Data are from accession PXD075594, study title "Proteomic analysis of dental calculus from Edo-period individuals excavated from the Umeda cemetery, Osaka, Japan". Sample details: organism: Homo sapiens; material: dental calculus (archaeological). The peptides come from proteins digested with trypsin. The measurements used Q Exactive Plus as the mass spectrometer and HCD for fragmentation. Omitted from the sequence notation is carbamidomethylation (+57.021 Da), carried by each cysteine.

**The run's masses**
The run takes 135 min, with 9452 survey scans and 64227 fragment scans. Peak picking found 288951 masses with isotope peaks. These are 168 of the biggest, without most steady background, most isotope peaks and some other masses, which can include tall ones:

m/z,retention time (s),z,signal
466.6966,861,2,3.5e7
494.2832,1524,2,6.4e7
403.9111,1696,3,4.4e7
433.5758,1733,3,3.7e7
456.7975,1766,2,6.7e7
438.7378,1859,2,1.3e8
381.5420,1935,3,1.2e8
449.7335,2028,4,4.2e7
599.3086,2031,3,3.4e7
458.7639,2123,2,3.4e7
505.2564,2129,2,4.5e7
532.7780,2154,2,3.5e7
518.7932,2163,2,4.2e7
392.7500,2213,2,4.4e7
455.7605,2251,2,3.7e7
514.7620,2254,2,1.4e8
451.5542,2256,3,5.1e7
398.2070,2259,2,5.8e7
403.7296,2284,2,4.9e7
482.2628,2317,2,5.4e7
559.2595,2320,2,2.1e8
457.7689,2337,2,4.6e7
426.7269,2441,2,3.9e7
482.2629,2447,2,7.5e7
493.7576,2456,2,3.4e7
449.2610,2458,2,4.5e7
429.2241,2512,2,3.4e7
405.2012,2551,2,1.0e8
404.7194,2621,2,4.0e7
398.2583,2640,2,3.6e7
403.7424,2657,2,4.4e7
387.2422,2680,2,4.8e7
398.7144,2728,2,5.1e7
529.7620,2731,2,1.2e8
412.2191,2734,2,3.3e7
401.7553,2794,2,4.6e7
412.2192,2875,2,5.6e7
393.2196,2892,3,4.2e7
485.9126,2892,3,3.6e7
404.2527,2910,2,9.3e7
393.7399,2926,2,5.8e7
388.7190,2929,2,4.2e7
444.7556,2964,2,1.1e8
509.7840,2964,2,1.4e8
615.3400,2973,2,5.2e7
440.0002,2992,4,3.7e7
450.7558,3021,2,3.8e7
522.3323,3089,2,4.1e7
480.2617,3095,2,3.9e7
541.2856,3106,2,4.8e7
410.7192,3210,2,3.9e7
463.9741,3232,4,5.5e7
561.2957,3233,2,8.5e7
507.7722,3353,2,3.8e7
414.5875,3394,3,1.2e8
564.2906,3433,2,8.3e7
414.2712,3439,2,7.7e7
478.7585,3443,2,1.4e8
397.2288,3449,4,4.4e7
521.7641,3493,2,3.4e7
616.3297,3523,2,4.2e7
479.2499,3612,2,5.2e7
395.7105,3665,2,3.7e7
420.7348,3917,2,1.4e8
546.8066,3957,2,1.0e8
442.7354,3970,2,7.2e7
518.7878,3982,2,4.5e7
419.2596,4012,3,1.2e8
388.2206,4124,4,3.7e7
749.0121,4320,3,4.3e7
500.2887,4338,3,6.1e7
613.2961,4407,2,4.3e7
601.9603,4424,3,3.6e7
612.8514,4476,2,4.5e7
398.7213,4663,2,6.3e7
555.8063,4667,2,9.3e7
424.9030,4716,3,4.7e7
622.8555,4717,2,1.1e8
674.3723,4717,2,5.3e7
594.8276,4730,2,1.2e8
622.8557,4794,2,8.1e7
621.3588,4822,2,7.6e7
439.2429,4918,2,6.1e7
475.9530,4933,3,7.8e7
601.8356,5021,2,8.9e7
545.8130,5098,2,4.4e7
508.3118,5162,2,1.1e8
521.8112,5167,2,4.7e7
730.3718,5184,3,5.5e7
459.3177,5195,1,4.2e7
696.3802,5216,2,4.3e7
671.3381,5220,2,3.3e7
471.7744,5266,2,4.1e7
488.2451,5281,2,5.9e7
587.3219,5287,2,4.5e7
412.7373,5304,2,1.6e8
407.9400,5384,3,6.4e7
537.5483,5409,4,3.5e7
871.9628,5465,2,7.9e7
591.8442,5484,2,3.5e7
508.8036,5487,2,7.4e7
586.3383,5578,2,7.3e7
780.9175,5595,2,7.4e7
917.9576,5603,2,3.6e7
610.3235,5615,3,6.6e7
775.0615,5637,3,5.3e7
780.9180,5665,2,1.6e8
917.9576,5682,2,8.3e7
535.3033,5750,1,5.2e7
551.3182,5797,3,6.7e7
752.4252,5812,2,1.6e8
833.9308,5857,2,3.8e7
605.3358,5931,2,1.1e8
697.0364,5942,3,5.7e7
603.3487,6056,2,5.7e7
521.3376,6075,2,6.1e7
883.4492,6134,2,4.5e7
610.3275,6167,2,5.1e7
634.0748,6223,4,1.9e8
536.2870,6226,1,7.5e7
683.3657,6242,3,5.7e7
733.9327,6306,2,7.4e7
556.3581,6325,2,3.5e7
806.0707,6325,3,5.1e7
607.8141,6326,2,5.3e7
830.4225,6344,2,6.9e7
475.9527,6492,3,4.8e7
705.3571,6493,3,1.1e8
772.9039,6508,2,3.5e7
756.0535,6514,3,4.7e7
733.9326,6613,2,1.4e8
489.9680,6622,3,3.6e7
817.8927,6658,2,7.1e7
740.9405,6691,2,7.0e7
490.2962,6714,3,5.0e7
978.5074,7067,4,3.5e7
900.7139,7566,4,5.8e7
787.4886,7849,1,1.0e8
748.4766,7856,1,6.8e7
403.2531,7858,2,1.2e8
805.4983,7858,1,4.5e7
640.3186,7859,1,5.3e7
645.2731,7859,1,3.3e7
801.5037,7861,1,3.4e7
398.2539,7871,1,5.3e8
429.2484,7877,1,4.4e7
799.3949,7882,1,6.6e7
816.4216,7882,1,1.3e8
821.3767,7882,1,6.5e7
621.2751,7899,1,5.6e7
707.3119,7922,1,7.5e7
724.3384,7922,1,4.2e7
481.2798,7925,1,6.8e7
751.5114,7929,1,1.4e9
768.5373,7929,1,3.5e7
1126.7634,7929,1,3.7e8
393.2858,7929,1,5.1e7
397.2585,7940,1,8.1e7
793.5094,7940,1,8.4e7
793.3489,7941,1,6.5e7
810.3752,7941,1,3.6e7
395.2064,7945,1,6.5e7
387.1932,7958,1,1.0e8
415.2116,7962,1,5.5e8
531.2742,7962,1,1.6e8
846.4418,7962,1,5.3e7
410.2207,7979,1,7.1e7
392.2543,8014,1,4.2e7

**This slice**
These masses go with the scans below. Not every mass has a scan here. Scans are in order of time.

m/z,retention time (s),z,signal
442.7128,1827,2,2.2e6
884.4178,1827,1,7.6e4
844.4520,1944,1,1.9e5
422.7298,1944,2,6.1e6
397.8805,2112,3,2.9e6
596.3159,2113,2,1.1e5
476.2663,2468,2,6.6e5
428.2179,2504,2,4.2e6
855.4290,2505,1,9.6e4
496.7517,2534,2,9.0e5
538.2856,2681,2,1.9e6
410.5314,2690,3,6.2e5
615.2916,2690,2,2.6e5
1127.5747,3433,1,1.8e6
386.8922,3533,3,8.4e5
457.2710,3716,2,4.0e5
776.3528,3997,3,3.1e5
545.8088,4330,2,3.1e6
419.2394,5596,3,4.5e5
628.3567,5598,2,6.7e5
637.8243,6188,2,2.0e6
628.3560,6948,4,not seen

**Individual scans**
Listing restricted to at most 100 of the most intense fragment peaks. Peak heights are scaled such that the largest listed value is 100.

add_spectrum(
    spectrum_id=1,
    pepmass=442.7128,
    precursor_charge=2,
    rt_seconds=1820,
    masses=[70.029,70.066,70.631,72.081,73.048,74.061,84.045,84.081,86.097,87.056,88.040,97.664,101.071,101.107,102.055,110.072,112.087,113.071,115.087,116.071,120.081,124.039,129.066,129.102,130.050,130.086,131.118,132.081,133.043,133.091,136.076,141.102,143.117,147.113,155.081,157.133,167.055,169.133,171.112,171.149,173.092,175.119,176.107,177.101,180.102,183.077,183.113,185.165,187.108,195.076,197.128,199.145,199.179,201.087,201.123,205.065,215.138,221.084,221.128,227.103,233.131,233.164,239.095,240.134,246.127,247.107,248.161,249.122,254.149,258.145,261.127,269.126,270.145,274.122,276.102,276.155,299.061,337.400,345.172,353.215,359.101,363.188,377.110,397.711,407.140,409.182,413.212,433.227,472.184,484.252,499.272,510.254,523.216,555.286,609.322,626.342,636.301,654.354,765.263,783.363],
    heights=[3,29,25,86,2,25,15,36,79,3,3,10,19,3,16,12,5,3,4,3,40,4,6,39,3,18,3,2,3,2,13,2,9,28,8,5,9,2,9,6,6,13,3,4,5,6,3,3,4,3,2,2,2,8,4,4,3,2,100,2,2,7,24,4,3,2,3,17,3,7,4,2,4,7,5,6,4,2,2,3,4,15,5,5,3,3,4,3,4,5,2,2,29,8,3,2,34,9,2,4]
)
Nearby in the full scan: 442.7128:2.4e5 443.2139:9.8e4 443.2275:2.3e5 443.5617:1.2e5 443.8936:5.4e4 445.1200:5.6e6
Top candidate: TFICSEK (99%)
Annotation: 147.11 y1; 276.16 y2; 363.19 y3; 523.22 y4; 636.30 y5; 783.36 y6; 249.12 b2; 129.10 y1-H2O; 130.09 y1-NH3; 258.15 y2-H2O; 345.17 y3-H2O; 74.06 a1; 221.13 a2; 359.10 CSE-H2O internal; 377.11 CSE internal; 84.05 imm E-H2O; 84.08 imm K-NH3; 86.10 imm L/I; 101.11 imm K; 102.06 imm E; 120.08 imm F; 133.04 imm C(cam)

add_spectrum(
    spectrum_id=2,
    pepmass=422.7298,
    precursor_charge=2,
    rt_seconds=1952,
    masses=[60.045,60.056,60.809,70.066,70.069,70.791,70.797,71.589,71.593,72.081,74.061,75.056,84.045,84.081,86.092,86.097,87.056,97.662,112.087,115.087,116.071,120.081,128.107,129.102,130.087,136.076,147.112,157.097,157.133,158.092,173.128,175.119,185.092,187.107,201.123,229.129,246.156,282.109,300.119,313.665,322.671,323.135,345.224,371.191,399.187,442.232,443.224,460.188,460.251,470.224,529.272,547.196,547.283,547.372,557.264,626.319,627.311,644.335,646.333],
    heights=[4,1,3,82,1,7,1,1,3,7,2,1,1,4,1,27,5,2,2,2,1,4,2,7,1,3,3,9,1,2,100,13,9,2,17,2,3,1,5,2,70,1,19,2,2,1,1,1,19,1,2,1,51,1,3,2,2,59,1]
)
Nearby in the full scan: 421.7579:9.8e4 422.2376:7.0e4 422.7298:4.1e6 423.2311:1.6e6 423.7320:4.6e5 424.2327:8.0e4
Top candidate: SLPSDVAR (99%)
Annotation: 175.12 y1; 246.16 y2; 345.22 y3; 460.25 y4; 547.28 y5; 644.34 y6; 322.67 y6 2+; 201.12 b2; 158.09 y1-NH3; 229.13 y2-NH3; 443.22 y4-NH3; 529.27 y5-H2O; 626.32 y6-H2O; 627.31 y6-NH3; 313.67 y6-H2O 2+; 60.05 a1; 173.13 a2; 157.10 PS-CO internal; 185.09 PS internal; 282.11 PSD-H2O internal; 300.12 PSD internal; 399.19 PSDV internal; 470.22 PSDVA internal; 70.07 imm P; 72.08 imm V; 86.10 imm L/I; 112.09 imm R-NH3

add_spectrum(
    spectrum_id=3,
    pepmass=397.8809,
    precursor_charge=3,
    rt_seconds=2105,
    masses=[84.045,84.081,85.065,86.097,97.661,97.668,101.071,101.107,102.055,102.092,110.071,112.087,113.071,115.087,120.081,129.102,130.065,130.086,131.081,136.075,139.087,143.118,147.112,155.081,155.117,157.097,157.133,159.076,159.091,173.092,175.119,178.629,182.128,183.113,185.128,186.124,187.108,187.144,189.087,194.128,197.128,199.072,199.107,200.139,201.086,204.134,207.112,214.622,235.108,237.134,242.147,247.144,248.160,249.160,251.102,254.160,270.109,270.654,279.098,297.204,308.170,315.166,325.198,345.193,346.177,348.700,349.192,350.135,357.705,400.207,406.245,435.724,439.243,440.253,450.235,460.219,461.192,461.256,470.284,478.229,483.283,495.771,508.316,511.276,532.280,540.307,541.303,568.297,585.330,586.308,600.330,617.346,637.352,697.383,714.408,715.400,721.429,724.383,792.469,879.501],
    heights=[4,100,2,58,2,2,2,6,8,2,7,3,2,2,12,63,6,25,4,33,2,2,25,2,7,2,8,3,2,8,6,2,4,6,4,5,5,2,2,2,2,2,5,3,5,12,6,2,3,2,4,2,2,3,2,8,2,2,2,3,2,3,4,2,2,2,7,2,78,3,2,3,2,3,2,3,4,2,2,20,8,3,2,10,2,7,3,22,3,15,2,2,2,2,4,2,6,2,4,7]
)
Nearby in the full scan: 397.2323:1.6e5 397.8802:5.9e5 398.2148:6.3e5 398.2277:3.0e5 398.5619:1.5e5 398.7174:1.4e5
Top candidate: KAYDPRAWGK (99%)
Annotation: 147.11 y1; 204.13 y2; 617.35 y5; 714.41 y6; 357.71 y6 2+; 200.14 b2; 478.23 b4; 129.10 y1-H2O; 130.09 y1-NH3; 186.12 y2-H2O; 187.11 y2-NH3; 600.33 y5-NH3; 697.38 y6-NH3; 349.19 y6-NH3 2+; 182.13 b2-H2O; 183.11 b2-NH3; 345.19 b3-H2O; 346.18 b3-NH3; 460.22 b4-H2O; 101.11 a1; 450.24 a4; 325.20 PRA internal; 350.14 AYD internal; 511.28 PRAW internal; 568.30 PRAWG internal; 84.08 imm K-NH3; 112.09 imm R-NH3; 136.08 imm Y; 159.09 imm W

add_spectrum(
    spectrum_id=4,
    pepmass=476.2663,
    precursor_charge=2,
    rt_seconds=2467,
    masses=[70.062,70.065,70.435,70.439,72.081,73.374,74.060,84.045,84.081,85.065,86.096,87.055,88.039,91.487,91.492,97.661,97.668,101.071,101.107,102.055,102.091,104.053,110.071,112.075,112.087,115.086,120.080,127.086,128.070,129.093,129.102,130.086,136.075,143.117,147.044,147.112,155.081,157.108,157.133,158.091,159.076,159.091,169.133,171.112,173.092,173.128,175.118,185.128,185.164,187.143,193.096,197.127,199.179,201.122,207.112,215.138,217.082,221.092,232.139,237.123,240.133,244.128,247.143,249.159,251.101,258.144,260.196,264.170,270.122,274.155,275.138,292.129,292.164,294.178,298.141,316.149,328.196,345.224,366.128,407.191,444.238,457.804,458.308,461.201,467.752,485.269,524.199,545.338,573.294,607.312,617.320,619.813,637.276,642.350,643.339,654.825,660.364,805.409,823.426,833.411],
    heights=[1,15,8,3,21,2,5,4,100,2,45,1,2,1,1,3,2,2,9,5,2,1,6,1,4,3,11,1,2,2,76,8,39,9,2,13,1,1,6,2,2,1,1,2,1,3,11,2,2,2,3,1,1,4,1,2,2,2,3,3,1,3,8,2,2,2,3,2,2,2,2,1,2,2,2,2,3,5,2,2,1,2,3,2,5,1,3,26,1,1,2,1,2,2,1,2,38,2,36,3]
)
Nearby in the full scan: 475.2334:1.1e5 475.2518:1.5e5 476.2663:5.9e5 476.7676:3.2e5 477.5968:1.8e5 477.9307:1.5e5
Top candidate: KYDSILGR (99%)
Annotation: 175.12 y1; 232.14 y2; 345.22 y3; 458.31 y4; 545.34 y5; 660.36 y6; 823.43 y7; 292.16 b2; 407.19 b3; 607.31 b5; 157.11 y1-H2O; 158.09 y1-NH3; 328.20 y3-NH3; 642.35 y6-H2O; 643.34 y6-NH3; 805.41 y7-H2O; 274.16 b2-H2O; 275.14 b2-NH3; 101.11 a1; 264.17 a2; 467.75 prec-NH3 2+; 298.14 DSI-H2O internal; 316.15 DSI internal; 366.13 YDS internal; 84.08 imm K-NH3; 86.10 imm L/I; 88.04 imm D; 112.09 imm R-NH3; 136.08 imm Y

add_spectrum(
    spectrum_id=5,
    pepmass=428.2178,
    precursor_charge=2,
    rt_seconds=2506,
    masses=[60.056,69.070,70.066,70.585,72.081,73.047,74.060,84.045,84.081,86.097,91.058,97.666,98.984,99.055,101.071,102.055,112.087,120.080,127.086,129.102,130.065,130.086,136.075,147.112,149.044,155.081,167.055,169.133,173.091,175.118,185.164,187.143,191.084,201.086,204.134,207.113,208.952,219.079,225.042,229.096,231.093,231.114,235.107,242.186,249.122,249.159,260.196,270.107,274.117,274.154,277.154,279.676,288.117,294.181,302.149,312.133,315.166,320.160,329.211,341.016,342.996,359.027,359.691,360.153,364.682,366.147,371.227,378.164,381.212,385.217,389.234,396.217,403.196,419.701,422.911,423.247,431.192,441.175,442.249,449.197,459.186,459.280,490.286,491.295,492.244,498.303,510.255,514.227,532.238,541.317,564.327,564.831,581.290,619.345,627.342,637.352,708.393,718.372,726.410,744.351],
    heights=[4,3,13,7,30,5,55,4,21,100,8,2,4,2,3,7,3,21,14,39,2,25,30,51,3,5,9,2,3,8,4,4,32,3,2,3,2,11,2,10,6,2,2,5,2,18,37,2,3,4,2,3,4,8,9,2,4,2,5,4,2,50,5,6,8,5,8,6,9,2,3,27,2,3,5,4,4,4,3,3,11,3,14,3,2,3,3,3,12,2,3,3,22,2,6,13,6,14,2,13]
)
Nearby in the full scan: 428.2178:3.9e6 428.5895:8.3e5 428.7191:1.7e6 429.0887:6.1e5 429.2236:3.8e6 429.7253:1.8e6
Top candidate: M[Oxidation]AFTEIK (95%)
Annotation: 147.11 y1; 260.20 y2; 389.23 y3; 490.29 y4; 637.35 y5; 708.39 y6; 219.08 b2; 366.15 b3; 129.10 y1-H2O; 130.09 y1-NH3; 242.19 y2-H2O; 371.23 y3-H2O; 619.35 y5-H2O; 155.08 b2-CH4SO; 302.15 b3-CH4SO; 403.20 b4-CH4SO; 532.24 b5-CH4SO; 191.08 a2; 396.22 prec-CH4SO 2+; 419.70 prec-NH3 2+; 320.16 AFT internal; 360.15 FTE-H2O internal; 378.16 FTE internal; 74.06 imm T; 84.05 imm E-H2O; 84.08 imm K-NH3; 86.10 imm L/I; 102.06 imm E; 120.08 imm F

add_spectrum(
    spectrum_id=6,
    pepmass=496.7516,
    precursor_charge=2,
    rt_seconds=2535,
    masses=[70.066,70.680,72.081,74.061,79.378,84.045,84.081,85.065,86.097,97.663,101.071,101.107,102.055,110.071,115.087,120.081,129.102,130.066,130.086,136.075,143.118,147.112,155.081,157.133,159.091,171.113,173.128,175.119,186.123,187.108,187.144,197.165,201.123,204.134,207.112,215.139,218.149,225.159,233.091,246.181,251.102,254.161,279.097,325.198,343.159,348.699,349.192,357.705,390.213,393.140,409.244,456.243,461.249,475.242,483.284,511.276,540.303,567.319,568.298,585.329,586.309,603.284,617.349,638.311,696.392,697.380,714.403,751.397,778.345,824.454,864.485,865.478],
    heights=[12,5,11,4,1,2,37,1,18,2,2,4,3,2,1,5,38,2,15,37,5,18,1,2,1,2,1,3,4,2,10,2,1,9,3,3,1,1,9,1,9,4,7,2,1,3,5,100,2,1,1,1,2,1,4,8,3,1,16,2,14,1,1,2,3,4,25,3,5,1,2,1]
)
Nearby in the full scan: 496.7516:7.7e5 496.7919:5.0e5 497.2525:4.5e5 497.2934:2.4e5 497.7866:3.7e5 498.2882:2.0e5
Compared with scan 3, this peptide measures about 199.13 Da lighter. Recurring here: that scan's y1, y2, y5, y6 and y6 2+. Moved by the same mass: that scan's b4 to 279.10 (b2 here).
Top candidate: YDPRAWGK (99%)
Annotation: 147.11 y1; 204.13 y2; 390.21 y3; 461.25 y4; 617.35 y5; 714.40 y6; 357.71 y6 2+; 279.10 b2; 603.28 b5; 129.10 y1-H2O; 130.09 y1-NH3; 186.12 y2-H2O; 187.11 y2-NH3; 697.38 y6-NH3; 349.19 y6-NH3 2+; 251.10 a2; 254.16 PR internal; 325.20 PRA internal; 511.28 PRAW internal; 568.30 PRAWG internal; 70.07 imm P; 84.08 imm K-NH3; 101.11 imm K; 136.08 imm Y; 159.09 imm W

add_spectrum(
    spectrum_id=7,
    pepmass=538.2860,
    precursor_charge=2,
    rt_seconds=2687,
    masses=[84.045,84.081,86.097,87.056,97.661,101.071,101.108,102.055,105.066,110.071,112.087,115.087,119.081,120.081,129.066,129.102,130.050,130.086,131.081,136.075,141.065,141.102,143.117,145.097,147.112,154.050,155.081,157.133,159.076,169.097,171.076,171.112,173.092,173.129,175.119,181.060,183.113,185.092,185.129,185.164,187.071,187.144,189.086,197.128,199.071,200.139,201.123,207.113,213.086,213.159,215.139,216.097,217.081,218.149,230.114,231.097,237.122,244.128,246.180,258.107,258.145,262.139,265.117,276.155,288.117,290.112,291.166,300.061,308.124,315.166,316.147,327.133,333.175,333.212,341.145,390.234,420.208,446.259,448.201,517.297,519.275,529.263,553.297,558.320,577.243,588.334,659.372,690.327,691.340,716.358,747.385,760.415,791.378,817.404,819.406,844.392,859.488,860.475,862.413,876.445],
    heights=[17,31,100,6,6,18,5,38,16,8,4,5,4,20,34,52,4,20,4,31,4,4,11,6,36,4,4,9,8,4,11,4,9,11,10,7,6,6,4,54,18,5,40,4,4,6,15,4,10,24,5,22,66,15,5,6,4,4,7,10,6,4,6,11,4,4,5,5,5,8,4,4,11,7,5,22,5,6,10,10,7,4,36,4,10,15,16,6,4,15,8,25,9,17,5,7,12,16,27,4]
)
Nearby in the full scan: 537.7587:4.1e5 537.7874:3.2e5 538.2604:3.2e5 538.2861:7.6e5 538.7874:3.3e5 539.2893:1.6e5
Top candidate: SEVTAAALDAK (99%)
Annotation: 147.11 y1; 218.15 y2; 333.18 y3; 446.26 y4; 517.30 y5; 588.33 y6; 659.37 y7; 760.42 y8; 859.49 y9; 217.08 b2; 316.15 b3; 129.10 y1-H2O; 130.09 y1-NH3; 200.14 y2-H2O; 201.12 y2-NH3; 315.17 y3-H2O; 199.07 b2-H2O; 189.09 a2; 244.13 TAA internal; 84.05 imm E-H2O; 84.08 imm K-NH3; 86.10 imm L/I; 101.11 imm K; 102.06 imm E

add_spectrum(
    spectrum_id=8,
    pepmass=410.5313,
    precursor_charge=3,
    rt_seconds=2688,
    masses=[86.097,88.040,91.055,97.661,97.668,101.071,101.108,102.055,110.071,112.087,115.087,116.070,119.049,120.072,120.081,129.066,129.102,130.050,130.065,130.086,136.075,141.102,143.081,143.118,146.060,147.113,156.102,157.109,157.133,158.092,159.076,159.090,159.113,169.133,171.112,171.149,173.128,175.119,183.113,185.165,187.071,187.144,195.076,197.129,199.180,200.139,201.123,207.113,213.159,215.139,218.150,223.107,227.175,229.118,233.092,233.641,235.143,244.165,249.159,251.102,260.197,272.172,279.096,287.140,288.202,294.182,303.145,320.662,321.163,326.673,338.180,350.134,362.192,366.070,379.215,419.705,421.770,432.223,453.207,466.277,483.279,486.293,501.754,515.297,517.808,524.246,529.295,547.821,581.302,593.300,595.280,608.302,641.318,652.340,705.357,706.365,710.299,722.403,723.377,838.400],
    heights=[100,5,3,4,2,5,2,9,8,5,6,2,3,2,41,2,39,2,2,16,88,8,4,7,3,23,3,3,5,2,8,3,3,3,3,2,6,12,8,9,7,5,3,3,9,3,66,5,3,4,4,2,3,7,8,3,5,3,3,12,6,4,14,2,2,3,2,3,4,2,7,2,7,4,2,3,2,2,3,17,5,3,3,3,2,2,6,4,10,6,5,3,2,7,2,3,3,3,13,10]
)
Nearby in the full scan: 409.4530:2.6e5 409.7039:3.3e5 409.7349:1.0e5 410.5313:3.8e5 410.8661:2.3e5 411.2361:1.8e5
Top candidate: DLYDAADYRK (99%)
Annotation: 147.11 y1; 466.28 y3; 233.64 y3 2+; 581.30 y4; 652.34 y5; 326.67 y5 2+; 723.38 y6; 362.19 y6 2+; 838.40 y7; 419.71 y7 2+; 229.12 b2; 129.10 y1-H2O; 130.09 y1-NH3; 88.04 a1; 201.12 a2; 115.09 AA-CO internal; 143.08 AA internal; 159.08 DA-CO internal; 187.07 DA internal; 251.10 YD-CO internal; 279.10 YD internal; 350.13 YDA internal; 86.10 imm L/I; 101.11 imm K; 112.09 imm R-NH3; 136.08 imm Y

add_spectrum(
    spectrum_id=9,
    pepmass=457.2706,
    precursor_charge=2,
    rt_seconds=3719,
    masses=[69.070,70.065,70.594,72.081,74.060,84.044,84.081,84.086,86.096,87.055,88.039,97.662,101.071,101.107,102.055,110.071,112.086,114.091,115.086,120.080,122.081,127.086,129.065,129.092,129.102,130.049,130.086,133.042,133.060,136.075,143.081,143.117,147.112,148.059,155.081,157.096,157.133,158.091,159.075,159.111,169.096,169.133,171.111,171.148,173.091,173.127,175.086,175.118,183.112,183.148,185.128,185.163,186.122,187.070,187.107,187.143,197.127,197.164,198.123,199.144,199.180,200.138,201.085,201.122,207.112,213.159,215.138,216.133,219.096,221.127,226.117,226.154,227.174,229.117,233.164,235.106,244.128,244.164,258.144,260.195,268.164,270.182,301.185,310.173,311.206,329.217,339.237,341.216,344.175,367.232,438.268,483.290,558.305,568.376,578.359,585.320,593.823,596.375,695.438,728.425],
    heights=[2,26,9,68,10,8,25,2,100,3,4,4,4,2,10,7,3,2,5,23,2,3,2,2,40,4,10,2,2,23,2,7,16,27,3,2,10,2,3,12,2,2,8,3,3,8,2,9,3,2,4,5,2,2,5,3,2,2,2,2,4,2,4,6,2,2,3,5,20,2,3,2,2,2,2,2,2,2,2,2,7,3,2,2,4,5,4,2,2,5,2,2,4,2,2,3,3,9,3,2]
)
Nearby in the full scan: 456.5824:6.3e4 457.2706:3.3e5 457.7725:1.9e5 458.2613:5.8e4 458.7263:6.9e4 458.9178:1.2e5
Top candidate: SKLPGIVAE (99%)
Annotation: 148.06 y1; 219.10 y2; 585.32 y6; 216.13 b2; 329.22 b3; 483.29 b5; 596.38 b6; 695.44 b7; 130.05 y1-H2O; 201.09 y2-H2O; 198.12 b2-H2O; 311.21 b3-H2O; 578.36 b6-H2O; 568.38 a6; 127.09 PG-CO internal; 143.12 GI-CO internal; 155.08 PG internal; 171.11 GI internal; 185.16 IV-CO internal; 213.16 IV internal; 268.16 LPG internal; 270.18 GIV internal; 339.24 KLP internal; 341.22 GIVA internal; 367.23 PGIV internal; 438.27 PGIVA internal; 70.07 imm P; 72.08 imm V; 84.04 imm E-H2O; 84.08 imm K-NH3; 86.10 imm L/I; 101.11 imm K; 102.06 imm E

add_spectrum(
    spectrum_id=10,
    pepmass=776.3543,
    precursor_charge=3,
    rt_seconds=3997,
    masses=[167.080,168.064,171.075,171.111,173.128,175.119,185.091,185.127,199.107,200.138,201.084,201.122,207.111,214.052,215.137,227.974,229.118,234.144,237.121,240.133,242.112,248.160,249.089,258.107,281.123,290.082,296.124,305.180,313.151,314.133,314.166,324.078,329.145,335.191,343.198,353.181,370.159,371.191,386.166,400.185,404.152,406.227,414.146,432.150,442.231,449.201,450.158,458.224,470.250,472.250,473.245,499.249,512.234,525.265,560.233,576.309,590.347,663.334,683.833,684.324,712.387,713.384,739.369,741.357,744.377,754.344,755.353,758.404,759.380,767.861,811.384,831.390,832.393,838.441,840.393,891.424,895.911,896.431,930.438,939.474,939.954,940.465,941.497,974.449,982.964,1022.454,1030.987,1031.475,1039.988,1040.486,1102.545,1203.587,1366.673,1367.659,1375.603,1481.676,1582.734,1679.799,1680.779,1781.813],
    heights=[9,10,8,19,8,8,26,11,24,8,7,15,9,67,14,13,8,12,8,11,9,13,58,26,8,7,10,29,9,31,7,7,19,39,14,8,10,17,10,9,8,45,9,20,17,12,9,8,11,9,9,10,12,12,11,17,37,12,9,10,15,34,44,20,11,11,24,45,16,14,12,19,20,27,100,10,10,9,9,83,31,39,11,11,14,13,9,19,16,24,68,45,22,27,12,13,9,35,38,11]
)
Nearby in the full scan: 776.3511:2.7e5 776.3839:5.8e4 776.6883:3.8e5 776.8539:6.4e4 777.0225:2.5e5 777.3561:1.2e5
Top candidate: TM[Oxidation]GGSPTPTDYTYTVYRDGTK (99%)
Annotation: 248.16 y2; 305.18 y3; 576.31 y5; 739.37 y6; 838.44 y7; 939.47 y8; 470.25 y8 2+; 1102.55 y9; 1203.59 y10; 1366.67 y11; 683.83 y11 2+; 1481.68 y12; 741.36 y12 2+; 1582.73 y13; 1679.80 y14; 840.39 y14 2+; 982.96 y17 2+; 1039.99 y19 2+; 249.09 b2; 450.16 b5; 831.39 y14-H2O 2+; 930.44 y16-H2O 2+; 974.45 y17-NH3 2+; 1030.99 y19-H2O 2+; 1031.48 y19-NH3 2+; 185.09 b2-CH4SO; 242.11 b3-CH4SO; 386.17 b5-CH4SO; 432.15 b5-H2O; 296.12 PTD-H2O internal; 314.13 PTD internal; 512.23 PTPTD internal; 1040.49 y19 2+ iso1

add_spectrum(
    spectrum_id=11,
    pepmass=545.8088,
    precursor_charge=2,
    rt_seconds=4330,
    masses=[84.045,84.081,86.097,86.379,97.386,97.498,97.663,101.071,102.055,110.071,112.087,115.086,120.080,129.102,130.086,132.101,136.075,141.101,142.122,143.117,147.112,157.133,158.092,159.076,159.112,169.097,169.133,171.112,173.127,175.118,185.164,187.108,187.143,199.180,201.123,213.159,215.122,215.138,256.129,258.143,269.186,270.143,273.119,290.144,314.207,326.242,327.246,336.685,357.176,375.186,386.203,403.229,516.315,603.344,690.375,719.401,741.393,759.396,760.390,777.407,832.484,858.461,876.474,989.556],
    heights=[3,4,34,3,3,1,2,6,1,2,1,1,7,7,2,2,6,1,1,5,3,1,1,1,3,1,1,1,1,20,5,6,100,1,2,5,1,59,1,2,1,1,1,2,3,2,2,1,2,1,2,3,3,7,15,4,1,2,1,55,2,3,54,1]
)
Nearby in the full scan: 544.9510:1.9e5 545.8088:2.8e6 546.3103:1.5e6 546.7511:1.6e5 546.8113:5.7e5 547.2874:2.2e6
Top candidate: TLVSSSLIDR (99%)
Annotation: 175.12 y1; 290.14 y2; 403.23 y3; 516.32 y4; 603.34 y5; 690.38 y6; 777.41 y7; 876.47 y8; 989.56 y9; 215.14 b2; 314.21 b3; 158.09 y1-NH3; 273.12 y2-NH3; 386.20 y3-NH3; 336.69 y6-H2O 2+; 759.40 y7-H2O; 858.46 y8-H2O; 187.14 a2; 159.11 VS-CO internal; 169.10 VS-H2O internal; 173.13 SL-CO internal; 185.16 LV-CO internal; 187.11 VS internal; 201.12 SL internal; 213.16 LV internal; 375.19 SSSL internal; 86.10 imm L/I; 112.09 imm R-NH3

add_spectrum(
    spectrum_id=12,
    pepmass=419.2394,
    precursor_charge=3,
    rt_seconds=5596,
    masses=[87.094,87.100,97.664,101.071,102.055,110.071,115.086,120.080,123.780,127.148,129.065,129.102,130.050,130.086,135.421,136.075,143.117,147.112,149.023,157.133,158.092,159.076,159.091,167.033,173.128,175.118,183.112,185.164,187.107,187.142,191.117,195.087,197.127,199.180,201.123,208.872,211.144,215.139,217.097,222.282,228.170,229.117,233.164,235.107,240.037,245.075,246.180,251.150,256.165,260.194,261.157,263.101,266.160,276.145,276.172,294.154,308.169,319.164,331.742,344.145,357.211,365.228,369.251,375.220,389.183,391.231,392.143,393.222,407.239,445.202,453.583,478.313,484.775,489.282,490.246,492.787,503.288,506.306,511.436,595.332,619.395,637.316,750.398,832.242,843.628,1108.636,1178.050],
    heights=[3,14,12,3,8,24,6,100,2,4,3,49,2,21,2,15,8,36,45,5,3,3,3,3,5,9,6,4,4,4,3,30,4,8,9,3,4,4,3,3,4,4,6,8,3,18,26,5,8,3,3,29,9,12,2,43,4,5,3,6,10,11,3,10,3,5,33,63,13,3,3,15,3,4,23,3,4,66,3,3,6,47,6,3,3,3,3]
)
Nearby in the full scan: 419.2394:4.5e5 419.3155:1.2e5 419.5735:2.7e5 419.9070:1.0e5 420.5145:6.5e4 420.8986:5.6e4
Top candidate: HGVVLIFDEVK (99%)
Annotation: 147.11 y1; 246.18 y2; 375.22 y3; 490.25 y4; 637.32 y5; 319.16 y5 2+; 750.40 y6; 195.09 b2; 294.15 b3; 393.22 b4; 506.31 b5; 619.40 b6; 129.10 y1-H2O; 130.09 y1-NH3; 228.17 y2-H2O; 357.21 y3-H2O; 276.15 b3-H2O; 266.16 a3; 365.23 a4; 478.31 a5; 201.12 EV-CO internal; 229.12 EV internal; 233.16 IF-CO internal; 235.11 FD-CO internal; 245.08 DE internal; 256.17 GVV internal; 261.16 IF internal; 263.10 FD internal; 344.15 DEV internal; 369.25 GVVL internal; 392.14 FDE internal; 102.06 imm E; 110.07 imm H; 120.08 imm F

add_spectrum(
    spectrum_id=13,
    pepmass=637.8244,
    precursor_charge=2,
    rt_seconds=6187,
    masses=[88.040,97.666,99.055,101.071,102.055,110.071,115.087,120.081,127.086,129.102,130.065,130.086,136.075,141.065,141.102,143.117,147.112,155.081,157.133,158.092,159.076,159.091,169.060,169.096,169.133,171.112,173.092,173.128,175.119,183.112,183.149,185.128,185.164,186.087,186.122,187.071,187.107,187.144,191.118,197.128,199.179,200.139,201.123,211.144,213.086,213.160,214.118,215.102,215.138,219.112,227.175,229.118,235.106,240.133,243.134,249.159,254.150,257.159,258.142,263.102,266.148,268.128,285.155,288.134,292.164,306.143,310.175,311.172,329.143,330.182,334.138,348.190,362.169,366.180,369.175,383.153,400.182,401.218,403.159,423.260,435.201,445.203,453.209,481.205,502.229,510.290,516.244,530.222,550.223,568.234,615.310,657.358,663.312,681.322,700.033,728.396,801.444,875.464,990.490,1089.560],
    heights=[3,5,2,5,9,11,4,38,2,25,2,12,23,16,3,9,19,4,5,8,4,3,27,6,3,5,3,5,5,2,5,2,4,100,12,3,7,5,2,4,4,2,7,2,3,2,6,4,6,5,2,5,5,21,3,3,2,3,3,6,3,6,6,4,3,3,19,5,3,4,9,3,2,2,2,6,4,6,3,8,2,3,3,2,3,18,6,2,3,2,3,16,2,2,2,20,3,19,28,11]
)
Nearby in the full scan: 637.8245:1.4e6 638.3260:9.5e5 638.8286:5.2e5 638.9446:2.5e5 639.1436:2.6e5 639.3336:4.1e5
Top candidate: ANVDFAFSLYK (99%)
Annotation: 147.11 y1; 310.18 y2; 423.26 y3; 510.29 y4; 657.36 y5; 728.40 y6; 875.46 y7; 990.49 y8; 1089.56 y9; 186.09 b2; 285.16 b3; 400.18 b4; 129.10 y1-H2O; 130.09 y1-NH3; 292.16 y2-H2O; 169.06 b2-NH3; 268.13 b3-NH3; 383.15 b4-NH3; 530.22 b5-NH3; 158.09 a2; 257.16 a3; 173.13 SL-CO internal; 183.11 SL-H2O internal; 186.12 NV-CO internal; 187.11 VD-CO internal; 191.12 FA-CO internal; 201.12 SL internal; 214.12 NV internal; 215.10 VD internal; 219.11 FA internal; 235.11 FS internal; 263.10 DF internal; 288.13 AFS-H2O internal; 306.14 AFS internal; 329.14 NVD internal; 330.18 FSL-H2O internal; 334.14 DFA internal; 348.19 FSL internal; 362.17 VDF internal; 366.18 FAF internal; 453.21 FAFS internal; 481.21 DFAF internal; 88.04 imm D; 120.08 imm F; 136.08 imm Y

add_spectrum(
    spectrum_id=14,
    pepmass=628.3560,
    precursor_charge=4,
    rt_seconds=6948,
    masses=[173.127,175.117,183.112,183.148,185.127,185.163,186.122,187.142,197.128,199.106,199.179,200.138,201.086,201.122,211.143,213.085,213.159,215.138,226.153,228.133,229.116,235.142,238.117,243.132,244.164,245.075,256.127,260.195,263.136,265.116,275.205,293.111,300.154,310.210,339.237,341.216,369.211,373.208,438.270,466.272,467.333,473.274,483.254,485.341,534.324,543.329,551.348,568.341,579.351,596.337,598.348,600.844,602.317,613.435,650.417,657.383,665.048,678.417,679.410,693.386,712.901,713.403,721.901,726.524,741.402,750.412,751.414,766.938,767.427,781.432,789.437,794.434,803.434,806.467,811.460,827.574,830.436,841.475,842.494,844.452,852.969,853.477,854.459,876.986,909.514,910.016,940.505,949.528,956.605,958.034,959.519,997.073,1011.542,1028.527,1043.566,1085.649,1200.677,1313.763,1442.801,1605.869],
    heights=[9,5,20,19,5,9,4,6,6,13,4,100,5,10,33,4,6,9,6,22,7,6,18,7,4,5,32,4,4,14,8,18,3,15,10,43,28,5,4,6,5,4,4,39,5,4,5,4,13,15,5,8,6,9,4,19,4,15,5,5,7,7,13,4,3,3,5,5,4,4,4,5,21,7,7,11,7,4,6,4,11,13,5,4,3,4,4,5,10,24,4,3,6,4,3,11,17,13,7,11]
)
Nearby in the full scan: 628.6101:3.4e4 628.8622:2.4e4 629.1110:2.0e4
Top candidate: NIPTGIPLVYELDEETLKPLKK (99%)
Annotation: 275.21 y2; 485.34 y4; 613.44 y5; 726.52 y6; 827.57 y7; 956.61 y8; 1085.65 y9; 543.33 y9 2+; 1200.68 y10; 600.84 y10 2+; 1313.76 y11; 657.38 y11 2+; 1442.80 y12; 721.90 y12 2+; 1605.87 y13; 803.43 y13 2+; 852.97 y14 2+; 909.51 y15 2+; 958.03 y16 2+; 228.13 b2; 483.25 b5; 596.34 b6; 693.39 b7; 806.47 b8; 467.33 y4-H2O; 534.32 y9-H2O 2+; 712.90 y12-H2O 2+; 794.43 y13-H2O 2+; 844.45 y14-NH3 2+; 949.53 y16-NH3 2+; 789.44 b8-NH3; 200.14 a2; 568.34 a6; 183.15 IP-CO internal; 185.16 LV-CO internal; 187.14 TL-CO internal; 197.13 TL-H2O internal; 199.11 PT internal; 201.12 LD-CO internal; 211.14 IP internal; 213.16 LV internal; 215.14 TL internal; 226.15 KP internal; 229.12 LD internal; 235.14 VY-CO internal; 238.12 PTG-H2O internal; 243.13 EL internal; 245.08 DE internal; 256.13 PTG internal; 263.14 VY internal; 265.12 YE-CO internal; 293.11 YE internal; 310.21 PLV internal; 339.24 LKP internal; 369.21 IPTG internal; 473.27 PLVY internal; 579.35 PTGIPL internal; 602.32 PLVYE internal; 713.40 y12-H2O 2+ iso1; 853.48 y14 2+ iso1; 910.02 y15 2+ iso1

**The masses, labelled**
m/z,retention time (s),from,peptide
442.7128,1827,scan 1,TFICSEK
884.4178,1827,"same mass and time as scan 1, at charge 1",TFICSEK
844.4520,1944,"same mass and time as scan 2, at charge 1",SLPSDVAR
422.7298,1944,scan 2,SLPSDVAR
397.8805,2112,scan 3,KAYDPRAWGK
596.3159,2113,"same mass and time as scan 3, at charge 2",KAYDPRAWGK
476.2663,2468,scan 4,KYDSILGR
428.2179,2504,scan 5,M[Oxidation]AFTEIK
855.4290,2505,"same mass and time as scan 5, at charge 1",M[Oxidation]AFTEIK
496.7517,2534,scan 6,YDPRAWGK
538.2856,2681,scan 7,SEVTAAALDAK
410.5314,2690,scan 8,DLYDAADYRK
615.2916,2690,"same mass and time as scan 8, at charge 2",DLYDAADYRK
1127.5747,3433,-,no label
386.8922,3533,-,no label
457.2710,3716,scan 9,SKLPGIVAE
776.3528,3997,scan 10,TM[Oxidation]GGSPTPTDYTYTVYRDGTK
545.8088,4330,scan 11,TLVSSSLIDR
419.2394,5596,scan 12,HGVVLIFDEVK
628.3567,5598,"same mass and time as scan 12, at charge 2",HGVVLIFDEVK
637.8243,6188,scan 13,ANVDFAFSLYK
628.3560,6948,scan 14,NIPTGIPLVYELDEETLKPLKK